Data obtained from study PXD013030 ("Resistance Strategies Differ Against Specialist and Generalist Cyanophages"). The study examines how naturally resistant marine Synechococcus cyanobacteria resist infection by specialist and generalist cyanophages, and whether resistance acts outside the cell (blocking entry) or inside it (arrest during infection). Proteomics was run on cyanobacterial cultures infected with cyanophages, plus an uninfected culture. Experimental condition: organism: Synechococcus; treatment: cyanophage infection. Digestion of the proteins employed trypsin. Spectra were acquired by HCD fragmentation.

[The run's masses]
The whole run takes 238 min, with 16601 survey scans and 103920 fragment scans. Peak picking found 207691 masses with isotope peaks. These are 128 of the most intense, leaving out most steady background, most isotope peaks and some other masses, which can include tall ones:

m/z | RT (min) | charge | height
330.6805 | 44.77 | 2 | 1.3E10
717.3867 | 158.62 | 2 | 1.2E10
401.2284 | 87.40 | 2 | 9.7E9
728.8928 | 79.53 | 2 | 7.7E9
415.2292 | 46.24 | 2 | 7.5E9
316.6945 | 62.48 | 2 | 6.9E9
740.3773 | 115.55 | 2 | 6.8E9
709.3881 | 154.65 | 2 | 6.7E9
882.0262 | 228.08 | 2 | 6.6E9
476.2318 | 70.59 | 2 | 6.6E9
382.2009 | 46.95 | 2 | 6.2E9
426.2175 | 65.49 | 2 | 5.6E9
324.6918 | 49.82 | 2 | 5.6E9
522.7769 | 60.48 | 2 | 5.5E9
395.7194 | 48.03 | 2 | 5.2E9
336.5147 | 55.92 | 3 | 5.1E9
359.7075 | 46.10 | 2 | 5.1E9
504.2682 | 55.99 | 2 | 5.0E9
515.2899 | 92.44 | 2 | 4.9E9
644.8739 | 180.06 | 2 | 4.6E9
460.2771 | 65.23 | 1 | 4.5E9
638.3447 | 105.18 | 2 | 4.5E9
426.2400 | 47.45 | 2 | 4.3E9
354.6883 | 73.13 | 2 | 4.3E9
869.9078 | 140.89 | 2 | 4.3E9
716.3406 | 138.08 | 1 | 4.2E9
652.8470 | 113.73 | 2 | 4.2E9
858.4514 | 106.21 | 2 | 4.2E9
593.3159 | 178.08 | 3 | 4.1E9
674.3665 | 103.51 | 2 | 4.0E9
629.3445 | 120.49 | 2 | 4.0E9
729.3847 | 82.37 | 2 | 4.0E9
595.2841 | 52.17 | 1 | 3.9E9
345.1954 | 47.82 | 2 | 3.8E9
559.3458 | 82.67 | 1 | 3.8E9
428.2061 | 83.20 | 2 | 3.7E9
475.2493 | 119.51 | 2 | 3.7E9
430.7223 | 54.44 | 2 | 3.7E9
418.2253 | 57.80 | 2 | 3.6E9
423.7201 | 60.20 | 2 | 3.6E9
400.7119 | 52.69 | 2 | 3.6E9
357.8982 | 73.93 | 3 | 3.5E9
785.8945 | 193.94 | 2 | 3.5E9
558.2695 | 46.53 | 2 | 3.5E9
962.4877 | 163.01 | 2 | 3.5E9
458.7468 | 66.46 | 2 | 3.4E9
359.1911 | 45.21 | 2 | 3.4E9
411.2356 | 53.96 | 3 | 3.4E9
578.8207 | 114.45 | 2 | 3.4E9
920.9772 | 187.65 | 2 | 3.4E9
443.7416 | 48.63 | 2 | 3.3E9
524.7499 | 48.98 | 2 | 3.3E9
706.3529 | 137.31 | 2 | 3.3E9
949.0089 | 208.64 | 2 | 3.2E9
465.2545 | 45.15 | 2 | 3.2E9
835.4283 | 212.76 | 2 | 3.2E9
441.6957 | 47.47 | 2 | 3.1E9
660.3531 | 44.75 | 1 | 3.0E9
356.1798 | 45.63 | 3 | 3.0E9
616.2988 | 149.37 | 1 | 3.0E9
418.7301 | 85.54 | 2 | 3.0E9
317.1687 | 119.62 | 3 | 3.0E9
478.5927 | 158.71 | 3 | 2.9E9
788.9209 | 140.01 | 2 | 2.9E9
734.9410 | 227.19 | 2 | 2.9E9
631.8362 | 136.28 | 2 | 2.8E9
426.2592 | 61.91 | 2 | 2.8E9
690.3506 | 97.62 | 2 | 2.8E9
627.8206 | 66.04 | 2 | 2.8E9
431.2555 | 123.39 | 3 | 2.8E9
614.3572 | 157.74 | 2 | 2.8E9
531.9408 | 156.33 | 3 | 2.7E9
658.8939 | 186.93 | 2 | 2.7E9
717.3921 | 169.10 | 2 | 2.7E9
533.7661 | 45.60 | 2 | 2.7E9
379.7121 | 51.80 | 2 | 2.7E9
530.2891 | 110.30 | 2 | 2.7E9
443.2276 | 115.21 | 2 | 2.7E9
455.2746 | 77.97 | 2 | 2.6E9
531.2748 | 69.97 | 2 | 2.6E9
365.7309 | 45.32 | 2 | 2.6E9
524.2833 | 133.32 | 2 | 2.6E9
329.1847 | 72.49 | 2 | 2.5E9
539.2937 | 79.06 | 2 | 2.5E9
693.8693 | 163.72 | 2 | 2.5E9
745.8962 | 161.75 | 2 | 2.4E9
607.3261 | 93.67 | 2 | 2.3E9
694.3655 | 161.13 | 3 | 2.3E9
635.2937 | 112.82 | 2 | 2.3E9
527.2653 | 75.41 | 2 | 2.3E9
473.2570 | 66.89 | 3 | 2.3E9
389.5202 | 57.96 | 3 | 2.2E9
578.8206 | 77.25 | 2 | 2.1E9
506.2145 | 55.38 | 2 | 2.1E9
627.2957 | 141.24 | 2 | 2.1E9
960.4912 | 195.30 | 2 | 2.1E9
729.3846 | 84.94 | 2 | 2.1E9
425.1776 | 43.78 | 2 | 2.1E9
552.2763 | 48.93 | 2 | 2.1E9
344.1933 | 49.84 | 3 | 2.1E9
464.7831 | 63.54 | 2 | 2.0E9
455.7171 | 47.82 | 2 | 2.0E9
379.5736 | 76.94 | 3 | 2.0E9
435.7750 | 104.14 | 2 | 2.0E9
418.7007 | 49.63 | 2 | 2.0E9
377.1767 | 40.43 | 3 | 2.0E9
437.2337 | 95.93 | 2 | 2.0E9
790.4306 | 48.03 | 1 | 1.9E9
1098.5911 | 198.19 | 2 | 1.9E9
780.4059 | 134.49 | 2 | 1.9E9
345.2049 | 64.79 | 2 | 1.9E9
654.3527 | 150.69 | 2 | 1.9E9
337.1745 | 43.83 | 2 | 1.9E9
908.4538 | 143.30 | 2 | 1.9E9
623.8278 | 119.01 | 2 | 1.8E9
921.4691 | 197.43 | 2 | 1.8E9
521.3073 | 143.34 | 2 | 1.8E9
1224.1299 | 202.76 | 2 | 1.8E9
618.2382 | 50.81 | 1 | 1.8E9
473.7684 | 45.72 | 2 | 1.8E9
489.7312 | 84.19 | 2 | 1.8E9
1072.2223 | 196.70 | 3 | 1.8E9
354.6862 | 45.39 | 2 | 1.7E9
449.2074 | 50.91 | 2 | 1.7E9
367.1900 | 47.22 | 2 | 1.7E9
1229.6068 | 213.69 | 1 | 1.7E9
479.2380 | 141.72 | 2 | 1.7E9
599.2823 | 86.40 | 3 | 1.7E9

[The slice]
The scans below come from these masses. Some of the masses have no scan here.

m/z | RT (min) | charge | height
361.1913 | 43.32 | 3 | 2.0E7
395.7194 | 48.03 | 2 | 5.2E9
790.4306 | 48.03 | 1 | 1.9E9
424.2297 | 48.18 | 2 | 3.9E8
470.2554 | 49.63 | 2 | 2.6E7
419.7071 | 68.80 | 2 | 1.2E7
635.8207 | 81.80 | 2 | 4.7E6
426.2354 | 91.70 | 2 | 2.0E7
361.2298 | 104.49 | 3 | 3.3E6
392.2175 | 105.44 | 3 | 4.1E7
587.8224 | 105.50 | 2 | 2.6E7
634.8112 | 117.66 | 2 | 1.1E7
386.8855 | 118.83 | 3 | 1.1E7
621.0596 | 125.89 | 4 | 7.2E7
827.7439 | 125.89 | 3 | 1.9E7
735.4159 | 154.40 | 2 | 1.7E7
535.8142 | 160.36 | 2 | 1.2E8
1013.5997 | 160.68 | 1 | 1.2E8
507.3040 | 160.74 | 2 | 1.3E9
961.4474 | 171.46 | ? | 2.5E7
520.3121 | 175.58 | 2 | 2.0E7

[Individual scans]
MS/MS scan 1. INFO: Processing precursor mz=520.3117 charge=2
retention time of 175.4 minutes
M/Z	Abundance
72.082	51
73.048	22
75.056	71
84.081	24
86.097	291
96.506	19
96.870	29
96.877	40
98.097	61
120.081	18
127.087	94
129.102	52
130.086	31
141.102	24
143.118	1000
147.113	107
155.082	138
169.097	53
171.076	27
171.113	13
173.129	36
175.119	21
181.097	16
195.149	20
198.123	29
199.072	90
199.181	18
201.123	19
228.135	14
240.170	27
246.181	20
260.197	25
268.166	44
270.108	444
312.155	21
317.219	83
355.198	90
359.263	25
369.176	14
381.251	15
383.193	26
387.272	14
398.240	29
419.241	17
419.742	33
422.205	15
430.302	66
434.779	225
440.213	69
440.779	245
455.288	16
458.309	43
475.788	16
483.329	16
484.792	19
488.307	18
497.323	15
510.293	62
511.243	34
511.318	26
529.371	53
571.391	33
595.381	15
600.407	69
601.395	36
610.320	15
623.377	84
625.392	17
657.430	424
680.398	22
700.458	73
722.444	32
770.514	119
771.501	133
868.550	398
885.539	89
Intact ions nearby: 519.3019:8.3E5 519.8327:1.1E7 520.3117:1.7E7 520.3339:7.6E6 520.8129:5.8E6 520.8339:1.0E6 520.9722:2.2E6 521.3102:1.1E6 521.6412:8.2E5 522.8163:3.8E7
Interpretation: (+26)-AGDLGAVLGLK [moderate, 80%] / other [very low, 20%]
Peak identities: 72.082: imm V; 84.081: imm K-NH3; 86.097: imm L/I; 127.087: a2; 129.102: y1-H2O; 130.086: y1-NH3; 147.113: y1; 155.082: b2; 228.135: internal GAV; 260.197: y2; 270.108: b3; 317.219: y3; 355.198: a4; 383.193: b4; 422.205: b5-H2O; 430.302: y4; 440.213: b5; 529.371: y5; 600.407: y6; 610.320: b7; 657.430: y7; 770.514: y8; 885.539: y9

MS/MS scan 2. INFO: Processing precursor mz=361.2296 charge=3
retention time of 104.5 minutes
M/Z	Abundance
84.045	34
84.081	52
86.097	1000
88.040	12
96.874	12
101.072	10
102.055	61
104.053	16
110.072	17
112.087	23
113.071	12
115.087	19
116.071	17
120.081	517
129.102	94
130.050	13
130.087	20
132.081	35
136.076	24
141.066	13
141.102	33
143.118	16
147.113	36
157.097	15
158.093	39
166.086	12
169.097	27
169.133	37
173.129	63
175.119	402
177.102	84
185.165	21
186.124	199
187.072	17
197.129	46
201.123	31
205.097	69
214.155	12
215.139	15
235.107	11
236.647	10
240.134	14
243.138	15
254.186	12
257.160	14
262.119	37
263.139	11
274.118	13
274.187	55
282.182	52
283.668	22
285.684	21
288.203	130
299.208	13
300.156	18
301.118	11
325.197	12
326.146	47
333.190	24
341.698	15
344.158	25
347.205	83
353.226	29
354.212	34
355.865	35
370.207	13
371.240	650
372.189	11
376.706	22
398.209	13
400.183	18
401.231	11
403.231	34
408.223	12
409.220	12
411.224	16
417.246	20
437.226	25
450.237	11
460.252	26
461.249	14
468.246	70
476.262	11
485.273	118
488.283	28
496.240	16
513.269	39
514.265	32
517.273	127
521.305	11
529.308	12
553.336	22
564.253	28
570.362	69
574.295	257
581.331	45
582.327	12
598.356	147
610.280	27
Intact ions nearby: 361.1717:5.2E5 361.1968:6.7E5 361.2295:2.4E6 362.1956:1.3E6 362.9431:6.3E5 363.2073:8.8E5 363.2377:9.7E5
Interpretation: (cam)-IKADLIPVR [low, 45%] / IK(cam)ADLIPVR [very low, 30%] / other [very low, 25%]
Peak identities (top candidate): 84.081: imm K-NH3; 86.097: imm L/I; 88.040: imm D; 112.087: imm R-NH3; 141.102: b2-H2O 2+; 143.118: a1; 158.093: y1-NH3; 169.133: internal PV-CO; 175.119: y1; 186.124: y3 2+; 187.072: internal AD; 197.129: internal PV; 243.138: b4 2+; 257.160: y2-NH3; 274.187: y2; 282.182: b2-NH3; 299.208: b2; 300.156: internal ADL; 354.212: y3-NH3; 371.240: y3; 468.246: b4-NH3; 485.273: b4; 570.362: a5; 581.331: b5-NH3; 598.356: b5

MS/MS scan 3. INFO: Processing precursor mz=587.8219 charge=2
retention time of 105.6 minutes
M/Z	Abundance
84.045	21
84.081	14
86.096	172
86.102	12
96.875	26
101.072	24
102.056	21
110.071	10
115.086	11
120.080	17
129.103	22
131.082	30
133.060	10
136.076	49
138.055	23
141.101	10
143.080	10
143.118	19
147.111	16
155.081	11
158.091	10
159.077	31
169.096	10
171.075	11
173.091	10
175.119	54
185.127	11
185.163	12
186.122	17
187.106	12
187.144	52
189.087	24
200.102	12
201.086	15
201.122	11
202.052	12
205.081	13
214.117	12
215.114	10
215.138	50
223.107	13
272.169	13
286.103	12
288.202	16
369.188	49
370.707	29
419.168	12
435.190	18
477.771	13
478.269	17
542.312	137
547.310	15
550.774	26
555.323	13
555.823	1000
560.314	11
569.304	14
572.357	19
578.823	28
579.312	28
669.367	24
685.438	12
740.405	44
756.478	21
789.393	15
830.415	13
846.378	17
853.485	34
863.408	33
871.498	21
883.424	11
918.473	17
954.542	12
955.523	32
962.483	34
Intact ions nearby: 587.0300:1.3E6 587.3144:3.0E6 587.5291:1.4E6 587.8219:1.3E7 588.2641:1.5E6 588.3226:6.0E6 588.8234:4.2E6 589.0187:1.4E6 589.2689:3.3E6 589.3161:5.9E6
Interpretation: M(ox)RDAIGGLIGR [very high, 99%]
Peak identities: 86.096: imm L/I; 158.091: y1-NH3; 175.119: y1; 215.114: y2-NH3; 419.168: b3; 555.323: y6-NH3; 555.823: prec-CH4SO 2+; 572.357: y6; 578.823: prec-H2O 2+; 579.312: prec-NH3 2+; 685.438: y7; 756.478: y8; 830.415: b8; 853.485: y9-H2O; 871.498: y9

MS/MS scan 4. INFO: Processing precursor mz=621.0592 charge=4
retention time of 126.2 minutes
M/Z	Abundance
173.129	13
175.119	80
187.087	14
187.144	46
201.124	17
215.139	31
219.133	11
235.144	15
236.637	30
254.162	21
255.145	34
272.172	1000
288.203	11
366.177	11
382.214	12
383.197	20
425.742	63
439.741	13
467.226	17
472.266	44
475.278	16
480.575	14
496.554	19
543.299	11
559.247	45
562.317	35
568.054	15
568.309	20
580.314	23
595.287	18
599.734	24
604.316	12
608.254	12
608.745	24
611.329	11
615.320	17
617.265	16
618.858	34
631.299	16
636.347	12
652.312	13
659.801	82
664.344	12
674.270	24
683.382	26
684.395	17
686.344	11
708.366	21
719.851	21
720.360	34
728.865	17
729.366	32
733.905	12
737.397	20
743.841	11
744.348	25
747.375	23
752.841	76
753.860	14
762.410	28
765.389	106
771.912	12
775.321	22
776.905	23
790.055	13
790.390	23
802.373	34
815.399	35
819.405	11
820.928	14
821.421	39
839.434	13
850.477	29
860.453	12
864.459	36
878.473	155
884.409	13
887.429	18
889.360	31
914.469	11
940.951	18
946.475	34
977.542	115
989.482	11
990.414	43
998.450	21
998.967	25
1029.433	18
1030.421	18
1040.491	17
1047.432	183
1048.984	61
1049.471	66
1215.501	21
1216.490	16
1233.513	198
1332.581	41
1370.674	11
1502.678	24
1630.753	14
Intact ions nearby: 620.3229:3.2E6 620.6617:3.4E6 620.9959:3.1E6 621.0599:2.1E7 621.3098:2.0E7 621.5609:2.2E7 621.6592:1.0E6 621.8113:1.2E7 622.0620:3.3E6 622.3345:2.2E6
Interpretation: ITDLHQGIVWGTNTDATDRDPR [very high, 99%]
Peak identities: 175.119: y1; 187.144: a2; 215.139: b2; 254.162: y2-H2O; 255.145: y2-NH3; 272.172: y2; 366.177: internal DLH; 383.197: b7 2+; 439.741: b8 2+; 467.226: internal TDLH; 543.299: y4; 580.314: b5; 659.801: y12 2+; 708.366: b6; 737.397: a7; 743.841: y13-H2O 2+; 747.375: b7-H2O; 752.841: y13 2+; 765.389: b7; 790.055: y21 3+; 790.390: y21 3+ isotope; 802.373: y14 2+; 850.477: a8; 878.473: b8; 887.429: y16 2+; 977.542: b9

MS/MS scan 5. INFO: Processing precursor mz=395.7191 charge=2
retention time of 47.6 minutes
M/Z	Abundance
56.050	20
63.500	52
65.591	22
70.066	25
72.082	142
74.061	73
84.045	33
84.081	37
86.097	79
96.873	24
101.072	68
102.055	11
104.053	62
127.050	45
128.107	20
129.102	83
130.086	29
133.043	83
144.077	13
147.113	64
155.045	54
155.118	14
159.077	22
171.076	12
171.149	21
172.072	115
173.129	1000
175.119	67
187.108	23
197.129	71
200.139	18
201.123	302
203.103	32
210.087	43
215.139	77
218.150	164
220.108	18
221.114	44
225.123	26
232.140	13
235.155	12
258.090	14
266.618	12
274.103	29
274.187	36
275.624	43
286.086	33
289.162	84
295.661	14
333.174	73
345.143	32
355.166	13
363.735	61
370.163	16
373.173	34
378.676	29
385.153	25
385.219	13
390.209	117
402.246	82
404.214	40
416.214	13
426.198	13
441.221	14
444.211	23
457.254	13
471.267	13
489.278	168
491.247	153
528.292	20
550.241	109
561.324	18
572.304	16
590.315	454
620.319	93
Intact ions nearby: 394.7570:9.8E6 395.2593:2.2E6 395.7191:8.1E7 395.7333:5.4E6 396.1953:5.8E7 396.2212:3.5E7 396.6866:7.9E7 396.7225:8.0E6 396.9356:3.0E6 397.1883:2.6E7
Interpretation: TVVSADAK [very high, 99%]
Peak identities: 72.082: imm V; 74.061: a1; 84.081: imm K-NH3; 129.102: y1-H2O; 130.086: y1-NH3; 147.113: y1; 159.077: internal SA; 173.129: a2; 187.108: internal VS; 200.139: y2-H2O; 201.123: b2; 218.150: y2; 274.103: internal SAD; 295.661: y6 2+; 333.174: y3; 345.143: internal SADA; 373.173: internal VSAD; 404.214: y4; 491.247: y5; 572.304: y6-H2O; 590.315: y6

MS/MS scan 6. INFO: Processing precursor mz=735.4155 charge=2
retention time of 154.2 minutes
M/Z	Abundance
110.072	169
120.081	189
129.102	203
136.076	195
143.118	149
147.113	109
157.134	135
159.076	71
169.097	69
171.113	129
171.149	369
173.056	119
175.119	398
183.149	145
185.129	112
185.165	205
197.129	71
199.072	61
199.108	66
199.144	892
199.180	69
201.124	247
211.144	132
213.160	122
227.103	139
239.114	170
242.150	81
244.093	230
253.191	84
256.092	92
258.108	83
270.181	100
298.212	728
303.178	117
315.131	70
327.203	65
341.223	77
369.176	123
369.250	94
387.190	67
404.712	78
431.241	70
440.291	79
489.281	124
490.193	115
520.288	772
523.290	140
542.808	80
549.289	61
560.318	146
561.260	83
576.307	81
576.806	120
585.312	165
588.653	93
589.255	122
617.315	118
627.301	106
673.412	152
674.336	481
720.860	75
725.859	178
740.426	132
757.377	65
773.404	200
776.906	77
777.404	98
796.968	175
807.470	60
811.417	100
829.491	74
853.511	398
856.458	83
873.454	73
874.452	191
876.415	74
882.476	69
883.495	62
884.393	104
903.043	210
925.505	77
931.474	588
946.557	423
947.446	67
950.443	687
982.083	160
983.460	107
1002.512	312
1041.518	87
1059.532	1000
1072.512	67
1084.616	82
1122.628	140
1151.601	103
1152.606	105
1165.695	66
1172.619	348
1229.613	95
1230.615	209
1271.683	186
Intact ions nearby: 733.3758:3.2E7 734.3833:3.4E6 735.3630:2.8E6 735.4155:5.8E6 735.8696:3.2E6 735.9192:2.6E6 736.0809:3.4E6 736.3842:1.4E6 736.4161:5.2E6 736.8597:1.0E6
Interpretation: VVVLGAGTVGWNAAR [very high, 99%]
Peak identities: 171.149: a2; 175.119: y1; 199.144: b2; 242.150: internal LGA; 270.181: internal VLG; 298.212: b3; 369.250: internal VVLG; 431.241: y4; 617.315: y5; 674.336: y6; 773.404: y7; 853.511: b10; 874.452: y8; 931.474: y9; 1002.512: y10; 1041.518: y11-H2O; 1059.532: y11; 1172.619: y12; 1271.683: y13

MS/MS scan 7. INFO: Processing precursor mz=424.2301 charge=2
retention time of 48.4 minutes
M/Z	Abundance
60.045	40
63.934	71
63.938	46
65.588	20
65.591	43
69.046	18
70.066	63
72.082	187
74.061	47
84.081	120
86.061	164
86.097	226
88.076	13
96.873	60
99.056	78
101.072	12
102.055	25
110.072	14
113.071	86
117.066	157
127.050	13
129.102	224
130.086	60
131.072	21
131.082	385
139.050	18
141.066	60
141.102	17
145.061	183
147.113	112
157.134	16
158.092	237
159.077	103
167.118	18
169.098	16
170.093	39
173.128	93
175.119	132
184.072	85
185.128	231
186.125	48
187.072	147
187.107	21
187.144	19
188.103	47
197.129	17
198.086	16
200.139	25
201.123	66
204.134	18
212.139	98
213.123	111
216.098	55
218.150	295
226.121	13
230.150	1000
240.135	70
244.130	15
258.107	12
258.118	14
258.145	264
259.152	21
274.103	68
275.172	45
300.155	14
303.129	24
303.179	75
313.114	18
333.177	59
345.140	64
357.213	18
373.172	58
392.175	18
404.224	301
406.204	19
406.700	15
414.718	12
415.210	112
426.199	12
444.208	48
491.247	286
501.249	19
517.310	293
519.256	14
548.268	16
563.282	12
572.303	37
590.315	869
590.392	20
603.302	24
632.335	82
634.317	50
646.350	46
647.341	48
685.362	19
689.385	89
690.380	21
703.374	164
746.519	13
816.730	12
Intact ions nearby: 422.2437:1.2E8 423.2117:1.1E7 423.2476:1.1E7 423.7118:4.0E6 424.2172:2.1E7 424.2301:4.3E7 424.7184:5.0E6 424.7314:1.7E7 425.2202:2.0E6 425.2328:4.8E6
Relative to scan 5, this peptide measures about 57.02 Da heavier. Shared peaks include scan 5's y1, y2, y3, y5 and y6. Moved by the same mass: scan 5's b2 to 258.145.
Interpretation: (cam)-TVVSADAK [moderate, 80%] / other [very low, 20%]
Peak identities: 60.045: imm S; 72.082: imm V; 74.061: imm T; 84.081: imm K-NH3; 129.102: y1-H2O; 130.086: y1-NH3; 131.082: a1; 147.113: y1; 159.077: b1; 169.098: internal VS-H2O; 187.072: internal AD; 187.107: internal VS; 200.139: y2-H2O; 201.123: y2-NH3; 218.150: y2; 230.150: a2; 240.135: b2-H2O; 258.107: internal ADA; 258.145: b2; 274.103: internal SAD; 333.177: y3; 345.140: internal SADA; 357.213: b3; 373.172: internal VSAD; 491.247: y5; 572.303: y6-H2O; 590.315: y6; 689.385: y7

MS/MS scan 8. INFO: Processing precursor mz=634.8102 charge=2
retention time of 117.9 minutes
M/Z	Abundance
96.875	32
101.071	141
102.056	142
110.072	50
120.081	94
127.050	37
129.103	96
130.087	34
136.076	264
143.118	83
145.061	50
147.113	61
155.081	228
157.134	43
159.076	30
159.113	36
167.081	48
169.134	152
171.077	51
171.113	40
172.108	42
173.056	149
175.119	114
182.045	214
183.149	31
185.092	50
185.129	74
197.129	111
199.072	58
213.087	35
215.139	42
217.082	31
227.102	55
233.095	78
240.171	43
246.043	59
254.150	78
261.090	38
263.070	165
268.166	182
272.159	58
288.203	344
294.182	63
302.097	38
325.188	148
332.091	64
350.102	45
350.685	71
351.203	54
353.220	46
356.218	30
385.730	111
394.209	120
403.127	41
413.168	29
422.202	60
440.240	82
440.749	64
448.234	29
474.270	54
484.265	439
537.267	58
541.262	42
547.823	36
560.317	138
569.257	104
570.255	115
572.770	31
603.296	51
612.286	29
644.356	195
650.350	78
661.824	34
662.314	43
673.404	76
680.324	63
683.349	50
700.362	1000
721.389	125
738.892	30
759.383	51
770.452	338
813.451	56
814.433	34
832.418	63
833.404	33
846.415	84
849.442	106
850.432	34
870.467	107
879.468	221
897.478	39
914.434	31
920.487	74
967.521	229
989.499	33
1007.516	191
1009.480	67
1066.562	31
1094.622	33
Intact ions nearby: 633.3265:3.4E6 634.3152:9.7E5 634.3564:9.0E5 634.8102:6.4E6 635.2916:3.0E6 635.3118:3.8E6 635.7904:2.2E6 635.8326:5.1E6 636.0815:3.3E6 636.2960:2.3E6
Interpretation: GDEPGLPEADIR [very high, 99%]
Peak identities: 102.056: imm E; 145.061: a2; 173.056: b2; 175.119: y1; 268.166: internal PGL; 288.203: y2; 302.097: b3; 350.685: y6 2+; 413.168: internal PEAD; 474.270: y4; 484.265: y9 2+; 541.262: a6; 569.257: b6; 700.362: y6; 813.451: y7; 870.467: y8; 967.521: y9
Probably co-isolated: DM(ox)SAQALNEFK, charge 2, m/z 635.29; its peaks: 147.113: y1; 263.070: b2; 294.182: y2; 350.102: b3; 537.267: y4; 650.350: y5; 721.389: y6; 849.442: y7; 920.487: y8; 1007.516: y9

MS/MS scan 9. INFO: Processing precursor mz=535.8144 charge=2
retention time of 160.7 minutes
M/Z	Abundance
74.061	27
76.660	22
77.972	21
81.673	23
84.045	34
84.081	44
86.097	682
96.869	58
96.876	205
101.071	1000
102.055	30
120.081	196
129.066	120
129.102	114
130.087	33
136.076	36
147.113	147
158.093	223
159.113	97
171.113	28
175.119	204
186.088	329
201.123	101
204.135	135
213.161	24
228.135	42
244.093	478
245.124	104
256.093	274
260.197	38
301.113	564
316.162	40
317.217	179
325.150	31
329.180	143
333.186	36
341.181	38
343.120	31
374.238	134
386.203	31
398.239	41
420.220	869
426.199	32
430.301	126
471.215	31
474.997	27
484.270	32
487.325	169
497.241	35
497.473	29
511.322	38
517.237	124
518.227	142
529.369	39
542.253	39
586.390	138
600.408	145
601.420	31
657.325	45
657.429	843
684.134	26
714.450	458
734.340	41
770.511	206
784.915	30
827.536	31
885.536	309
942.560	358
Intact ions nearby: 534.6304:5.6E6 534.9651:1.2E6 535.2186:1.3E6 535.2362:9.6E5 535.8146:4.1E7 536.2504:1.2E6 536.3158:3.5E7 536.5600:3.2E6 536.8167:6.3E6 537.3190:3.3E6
Interpretation: (cam)-AGDLGAVLGLK [high, 85%] / other [very low, 15%]
Peak identities: 84.081: imm K-NH3; 86.097: imm L/I; 101.071: a1; 129.066: b1; 129.102: y1-H2O; 130.087: y1-NH3; 147.113: y1; 158.093: a2; 171.113: internal LG; 186.088: b2; 213.161: internal VL; 228.135: internal GAV; 260.197: y2; 301.113: b3; 317.217: y3; 430.301: y4; 471.215: b5; 529.369: y5; 542.253: b6; 600.408: y6; 657.429: y7; 770.511: y8; 885.536: y9; 942.560: y10

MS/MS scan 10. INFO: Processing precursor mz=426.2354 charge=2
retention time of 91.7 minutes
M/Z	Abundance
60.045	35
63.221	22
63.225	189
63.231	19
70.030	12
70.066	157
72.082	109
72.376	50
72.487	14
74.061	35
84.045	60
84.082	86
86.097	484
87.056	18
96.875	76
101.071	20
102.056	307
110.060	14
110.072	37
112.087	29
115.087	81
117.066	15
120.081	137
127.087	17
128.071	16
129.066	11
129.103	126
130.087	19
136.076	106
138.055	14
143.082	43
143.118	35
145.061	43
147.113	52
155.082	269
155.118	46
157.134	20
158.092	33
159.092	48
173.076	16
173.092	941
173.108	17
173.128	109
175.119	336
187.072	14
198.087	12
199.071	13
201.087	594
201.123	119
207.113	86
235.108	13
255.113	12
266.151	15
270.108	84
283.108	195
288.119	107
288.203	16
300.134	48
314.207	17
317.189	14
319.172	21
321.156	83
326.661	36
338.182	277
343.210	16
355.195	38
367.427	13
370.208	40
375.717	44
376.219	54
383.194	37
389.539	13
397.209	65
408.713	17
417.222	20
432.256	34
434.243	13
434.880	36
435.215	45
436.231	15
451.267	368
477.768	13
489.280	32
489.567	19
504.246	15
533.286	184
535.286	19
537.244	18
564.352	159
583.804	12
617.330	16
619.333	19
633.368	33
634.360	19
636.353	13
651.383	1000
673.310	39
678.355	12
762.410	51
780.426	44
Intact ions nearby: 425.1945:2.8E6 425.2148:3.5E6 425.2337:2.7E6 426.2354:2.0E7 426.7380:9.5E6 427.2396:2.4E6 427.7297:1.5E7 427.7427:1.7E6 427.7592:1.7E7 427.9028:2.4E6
Interpretation: AESLLYR [very high, 99%]
Peak identities: 60.045: imm S; 84.045: imm E-H2O; 86.097: imm L/I; 102.056: imm E; 112.087: imm R-NH3; 136.076: imm Y; 158.092: y1-NH3; 173.092: a2; 173.128: internal SL-CO; 175.119: y1; 201.087: b2; 201.123: internal SL; 270.108: b3-H2O; 288.119: b3; 314.207: internal SLL; 317.189: y5-H2O 2+; 321.156: y2-NH3; 338.182: y2; 383.194: b4-H2O; 434.243: y3-NH3; 451.267: y3; 564.352: y4; 633.368: y5-H2O; 634.360: y5-NH3; 651.383: y5; 762.410: y6-H2O; 780.426: y6

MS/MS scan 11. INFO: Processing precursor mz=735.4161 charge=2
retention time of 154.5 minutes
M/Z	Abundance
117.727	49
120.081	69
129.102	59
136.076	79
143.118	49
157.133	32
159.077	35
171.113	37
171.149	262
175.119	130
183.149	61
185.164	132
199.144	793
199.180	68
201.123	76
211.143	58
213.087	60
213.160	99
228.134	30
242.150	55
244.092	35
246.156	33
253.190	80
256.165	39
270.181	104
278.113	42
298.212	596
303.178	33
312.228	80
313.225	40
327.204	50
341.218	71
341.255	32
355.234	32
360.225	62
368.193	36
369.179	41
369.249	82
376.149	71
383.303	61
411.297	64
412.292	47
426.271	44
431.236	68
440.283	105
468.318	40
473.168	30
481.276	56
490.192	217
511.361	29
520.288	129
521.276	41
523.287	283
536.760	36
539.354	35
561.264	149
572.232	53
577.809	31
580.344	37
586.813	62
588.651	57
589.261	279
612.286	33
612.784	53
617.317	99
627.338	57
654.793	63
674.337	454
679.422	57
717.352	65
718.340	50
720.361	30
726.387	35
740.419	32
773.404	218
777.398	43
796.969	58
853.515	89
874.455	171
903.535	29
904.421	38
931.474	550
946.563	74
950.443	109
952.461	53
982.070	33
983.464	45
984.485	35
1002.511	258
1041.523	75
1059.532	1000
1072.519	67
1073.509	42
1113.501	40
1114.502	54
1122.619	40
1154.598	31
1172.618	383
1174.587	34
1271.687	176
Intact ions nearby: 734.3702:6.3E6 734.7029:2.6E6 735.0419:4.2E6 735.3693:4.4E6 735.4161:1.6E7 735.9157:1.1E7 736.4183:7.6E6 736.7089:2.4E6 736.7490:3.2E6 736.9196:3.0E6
The same precursor as scan 6 and at about the same time. Recurring here: that scan's y6, y7, y8, y9, y10, y11, y12 and y13.
Interpretation: VVVLGAGTVGWNAAR [very high, 99%]
Peak identities: 143.118: internal LG-CO; 159.077: internal GT; 171.113: internal LG; 171.149: a2; 175.119: y1; 185.164: internal VL-CO; 199.144: b2; 201.123: internal TV; 213.160: internal VL; 242.150: internal LGA; 246.156: y2; 270.181: internal VLG; 298.212: b3; 312.228: internal VVL; 341.218: internal VLGA; 369.249: internal VVLG; 383.303: a4; 411.297: b4; 431.236: y4; 468.318: b5; 511.361: a6; 539.354: b6; 577.809: y12-H2O 2+; 586.813: y12 2+; 617.317: y5; 627.338: y13-H2O 2+; 674.337: y6; 773.404: y7; 853.515: b10; 874.455: y8; 931.474: y9; 1002.511: y10; 1041.523: y11-H2O; 1059.532: y11; 1154.598: y12-H2O; 1172.618: y12; 1271.687: y13

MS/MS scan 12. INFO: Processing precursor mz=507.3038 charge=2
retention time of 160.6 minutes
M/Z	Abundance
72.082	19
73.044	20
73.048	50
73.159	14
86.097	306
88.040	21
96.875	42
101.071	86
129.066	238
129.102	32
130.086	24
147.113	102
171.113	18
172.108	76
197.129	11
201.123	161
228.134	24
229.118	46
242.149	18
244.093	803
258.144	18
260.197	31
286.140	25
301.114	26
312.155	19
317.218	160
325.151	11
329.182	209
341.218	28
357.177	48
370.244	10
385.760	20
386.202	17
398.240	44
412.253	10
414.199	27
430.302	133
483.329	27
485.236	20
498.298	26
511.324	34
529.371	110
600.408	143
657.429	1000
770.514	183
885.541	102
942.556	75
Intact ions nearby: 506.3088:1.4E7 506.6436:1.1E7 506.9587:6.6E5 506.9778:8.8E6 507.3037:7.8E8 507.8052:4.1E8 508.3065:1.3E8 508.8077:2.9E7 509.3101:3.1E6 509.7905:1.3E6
Against scan 9, this peptide measures about 57.02 Da lighter. The peaks in common include that scan's y3, y4, y5, y6, y7, y8, y9 and y10. Moved by the same mass: that scan's b2 to 129.066, b3 to 244.093, b5 to 414.199, b6 to 485.236.
Interpretation: AGDLGAVLGLK [very high, 99%]
Peak identities: 72.082: imm V; 86.097: imm L/I; 88.040: imm D; 101.071: a2; 129.066: b2; 129.102: y1-H2O; 130.086: y1-NH3; 147.113: y1; 171.113: internal LG; 201.123: internal DL-CO; 228.134: internal GAV; 229.118: internal DL; 242.149: internal LGA; 244.093: b3; 260.197: y2; 286.140: internal GDL; 317.218: y3; 329.182: a4; 341.218: internal LGAV; 357.177: b4; 385.760: y8 2+; 386.202: a5; 414.199: b5; 430.302: y4; 485.236: b6; 498.298: prec-H2O 2+; 529.371: y5; 600.408: y6; 657.429: y7; 770.514: y8; 885.541: y9; 942.556: y10

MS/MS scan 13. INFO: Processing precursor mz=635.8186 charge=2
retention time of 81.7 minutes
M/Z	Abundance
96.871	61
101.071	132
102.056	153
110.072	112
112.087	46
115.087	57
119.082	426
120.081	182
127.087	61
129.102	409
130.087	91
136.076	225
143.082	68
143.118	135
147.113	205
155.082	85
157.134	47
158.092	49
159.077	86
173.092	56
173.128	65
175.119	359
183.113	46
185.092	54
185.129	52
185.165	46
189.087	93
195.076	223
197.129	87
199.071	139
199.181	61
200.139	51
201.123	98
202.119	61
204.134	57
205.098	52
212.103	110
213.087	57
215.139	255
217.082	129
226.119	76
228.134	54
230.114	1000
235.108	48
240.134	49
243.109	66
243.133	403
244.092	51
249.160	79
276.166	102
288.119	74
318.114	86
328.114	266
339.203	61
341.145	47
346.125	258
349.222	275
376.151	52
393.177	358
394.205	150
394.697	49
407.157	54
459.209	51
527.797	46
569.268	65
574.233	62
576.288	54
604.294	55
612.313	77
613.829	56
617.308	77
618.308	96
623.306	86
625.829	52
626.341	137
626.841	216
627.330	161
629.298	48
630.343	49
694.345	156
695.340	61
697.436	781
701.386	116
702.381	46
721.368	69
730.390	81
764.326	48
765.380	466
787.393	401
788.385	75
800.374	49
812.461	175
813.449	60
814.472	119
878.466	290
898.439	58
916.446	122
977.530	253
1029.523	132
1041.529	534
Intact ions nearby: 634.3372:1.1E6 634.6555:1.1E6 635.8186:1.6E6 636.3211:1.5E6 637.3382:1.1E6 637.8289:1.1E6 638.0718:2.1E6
Interpretation: TQYIAAM(ox)ETVK [high, 90%]
Peak identities: 101.071: imm Q; 102.056: imm E; 129.102: y1-H2O; 130.087: y1-NH3; 136.076: imm Y; 147.113: y1; 202.119: a2; 212.103: b2-H2O; 213.087: b2-NH3; 230.114: b2; 376.151: b3-NH3; 393.177: b3; 576.288: y10-H2O 2+; 623.306: y5; 630.343: y6-CH4SO; 694.345: y6; 701.386: y7-CH4SO; 765.380: y7; 814.472: y8-CH4SO; 878.466: y8; 977.530: y9-CH4SO; 1041.529: y9

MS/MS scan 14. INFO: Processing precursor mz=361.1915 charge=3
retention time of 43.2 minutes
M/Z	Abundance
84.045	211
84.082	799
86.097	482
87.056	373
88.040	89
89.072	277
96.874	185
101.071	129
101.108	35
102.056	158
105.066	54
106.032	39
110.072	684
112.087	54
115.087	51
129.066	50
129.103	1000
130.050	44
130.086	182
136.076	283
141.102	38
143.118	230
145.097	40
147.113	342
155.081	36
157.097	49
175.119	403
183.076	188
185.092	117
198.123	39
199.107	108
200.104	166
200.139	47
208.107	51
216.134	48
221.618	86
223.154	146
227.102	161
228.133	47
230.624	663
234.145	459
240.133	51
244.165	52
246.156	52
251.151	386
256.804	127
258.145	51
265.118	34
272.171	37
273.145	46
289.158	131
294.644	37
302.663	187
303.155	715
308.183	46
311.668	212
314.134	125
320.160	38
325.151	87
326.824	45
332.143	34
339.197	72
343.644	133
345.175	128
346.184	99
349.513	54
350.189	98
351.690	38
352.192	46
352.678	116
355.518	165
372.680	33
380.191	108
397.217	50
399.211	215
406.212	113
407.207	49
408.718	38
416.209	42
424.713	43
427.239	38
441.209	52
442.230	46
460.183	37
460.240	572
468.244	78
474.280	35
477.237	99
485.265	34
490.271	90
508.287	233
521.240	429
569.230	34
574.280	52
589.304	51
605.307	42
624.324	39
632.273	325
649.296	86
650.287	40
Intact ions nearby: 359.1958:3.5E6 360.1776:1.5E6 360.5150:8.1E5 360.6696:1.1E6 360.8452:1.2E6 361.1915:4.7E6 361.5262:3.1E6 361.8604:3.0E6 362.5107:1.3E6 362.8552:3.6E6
Interpretation: HLEKNPESK [high, 90%]
Peak identities: 84.045: imm E-H2O; 84.082: imm K-NH3; 86.097: imm L/I; 87.056: imm N; 101.108: imm K; 102.056: imm E; 110.072: imm H; 129.103: y1-H2O; 130.086: y1-NH3; 147.113: y1; 199.107: internal PE-CO; 216.134: y2-H2O; 221.618: y4-H2O 2+; 223.154: a2; 227.102: internal PE; 230.624: y4 2+; 234.145: y2; 240.133: internal EK-H2O; 251.151: b2; 258.145: internal EK; 302.663: b5-H2O 2+; 303.155: b5-NH3 2+; 311.668: b5 2+; 314.134: internal PES; 345.175: y3-H2O; 351.690: y6 2+; 352.192: a3; 355.518: prec-NH3 3+; 380.191: b3; 407.207: y7-H2O 2+; 416.209: y7 2+; 424.713: b7 2+; 442.230: y4-H2O; 460.240: y4; 490.271: b4-H2O; 508.287: b4; 574.280: y5; 605.307: b5-NH3

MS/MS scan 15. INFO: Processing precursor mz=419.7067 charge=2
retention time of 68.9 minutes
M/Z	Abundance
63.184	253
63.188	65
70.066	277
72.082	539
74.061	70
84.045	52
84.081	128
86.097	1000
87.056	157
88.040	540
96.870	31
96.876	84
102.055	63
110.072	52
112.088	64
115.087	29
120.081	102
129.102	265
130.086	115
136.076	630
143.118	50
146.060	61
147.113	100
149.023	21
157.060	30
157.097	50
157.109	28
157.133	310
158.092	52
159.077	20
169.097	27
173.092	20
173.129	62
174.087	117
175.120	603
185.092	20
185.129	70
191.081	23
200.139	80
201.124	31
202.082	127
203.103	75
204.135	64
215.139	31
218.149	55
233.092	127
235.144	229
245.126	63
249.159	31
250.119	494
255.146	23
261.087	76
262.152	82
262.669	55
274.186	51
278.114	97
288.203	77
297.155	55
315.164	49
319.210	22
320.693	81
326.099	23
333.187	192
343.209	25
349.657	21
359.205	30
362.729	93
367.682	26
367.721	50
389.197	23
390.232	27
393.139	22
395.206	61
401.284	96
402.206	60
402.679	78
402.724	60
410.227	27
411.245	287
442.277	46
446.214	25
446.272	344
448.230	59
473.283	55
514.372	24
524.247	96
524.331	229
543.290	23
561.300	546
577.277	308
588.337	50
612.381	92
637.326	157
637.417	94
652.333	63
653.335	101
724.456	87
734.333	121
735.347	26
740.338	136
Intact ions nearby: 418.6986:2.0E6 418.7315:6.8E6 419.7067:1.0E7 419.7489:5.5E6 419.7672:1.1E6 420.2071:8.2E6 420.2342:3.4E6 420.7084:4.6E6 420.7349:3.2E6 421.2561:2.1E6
Interpretation: NYDLASR [very high, 98%]
Peak identities: 86.097: imm L/I; 87.056: a1; 88.040: imm D; 112.088: imm R-NH3; 136.076: imm Y; 157.109: y1-H2O; 158.092: y1-NH3; 175.120: y1; 245.126: y2-NH3; 250.119: a2; 261.087: b2-NH3; 262.152: y2; 278.114: b2; 333.187: y3; 393.139: b3; 446.272: y4; 543.290: y5-H2O; 561.300: y5

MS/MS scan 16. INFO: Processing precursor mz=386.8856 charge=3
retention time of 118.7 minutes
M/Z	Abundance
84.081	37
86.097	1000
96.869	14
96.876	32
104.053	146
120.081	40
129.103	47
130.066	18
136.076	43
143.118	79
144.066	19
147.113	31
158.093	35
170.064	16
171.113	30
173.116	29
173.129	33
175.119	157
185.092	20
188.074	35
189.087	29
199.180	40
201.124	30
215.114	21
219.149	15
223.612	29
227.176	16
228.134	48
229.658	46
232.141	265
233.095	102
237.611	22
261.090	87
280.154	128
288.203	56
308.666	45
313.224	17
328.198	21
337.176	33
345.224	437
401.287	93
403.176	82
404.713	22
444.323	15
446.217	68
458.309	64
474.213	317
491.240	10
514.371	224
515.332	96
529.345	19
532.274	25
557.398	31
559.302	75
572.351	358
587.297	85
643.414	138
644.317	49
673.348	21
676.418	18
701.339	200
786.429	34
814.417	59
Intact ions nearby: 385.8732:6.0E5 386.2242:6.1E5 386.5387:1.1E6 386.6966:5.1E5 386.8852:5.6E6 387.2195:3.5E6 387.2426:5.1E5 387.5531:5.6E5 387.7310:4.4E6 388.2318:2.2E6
Against scan 3, this peptide measures about 15.99 Da lighter. The peaks in common include that scan's y1 and y6. Moved by the same mass: scan 3's b3 to 403.176, b8 to 814.417.
Interpretation: MRDAIGGLIGR [very high, 99%]
Peak identities: 86.097: imm L/I; 104.053: imm M; 143.118: internal IG-CO; 158.093: y1-NH3; 171.113: internal IG; 173.116: y3 2+; 175.119: y1; 199.180: internal LI-CO; 215.114: y2-NH3; 227.176: internal LI; 228.134: internal IGG; 229.658: y4 2+; 232.141: y2; 237.611: b4 2+; 328.198: y3-NH3; 345.224: y3; 403.176: b3; 446.217: a4; 458.309: y4; 474.213: b4; 515.332: y5; 559.302: a5; 572.351: y6; 587.297: b5; 644.317: b6; 673.348: a7; 701.339: b7; 786.429: a8; 814.417: b8

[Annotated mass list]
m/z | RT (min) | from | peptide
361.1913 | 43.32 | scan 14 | HLEKNPESK
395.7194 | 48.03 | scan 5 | TVVSADAK
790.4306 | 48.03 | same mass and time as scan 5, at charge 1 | TVVSADAK
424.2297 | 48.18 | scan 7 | (cam)-TVVSADAK (uncertain)
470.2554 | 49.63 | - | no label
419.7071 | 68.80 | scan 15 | NYDLASR
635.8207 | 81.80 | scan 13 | TQYIAAM(ox)ETVK
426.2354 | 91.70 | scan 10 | AESLLYR
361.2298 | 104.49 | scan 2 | (cam)-IKADLIPVR (only a guess)
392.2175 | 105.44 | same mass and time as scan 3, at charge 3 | M(ox)RDAIGGLIGR
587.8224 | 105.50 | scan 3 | M(ox)RDAIGGLIGR
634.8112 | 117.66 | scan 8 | GDEPGLPEADIR
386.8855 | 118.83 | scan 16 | MRDAIGGLIGR
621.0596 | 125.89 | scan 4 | ITDLHQGIVWGTNTDATDRDPR
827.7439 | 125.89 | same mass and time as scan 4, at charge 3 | ITDLHQGIVWGTNTDATDRDPR
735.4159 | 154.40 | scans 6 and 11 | VVVLGAGTVGWNAAR
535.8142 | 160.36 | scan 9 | (cam)-AGDLGAVLGLK
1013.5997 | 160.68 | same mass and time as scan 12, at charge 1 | AGDLGAVLGLK
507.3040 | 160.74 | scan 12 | AGDLGAVLGLK
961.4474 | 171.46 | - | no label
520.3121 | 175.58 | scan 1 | (+26)-AGDLGAVLGLK (uncertain)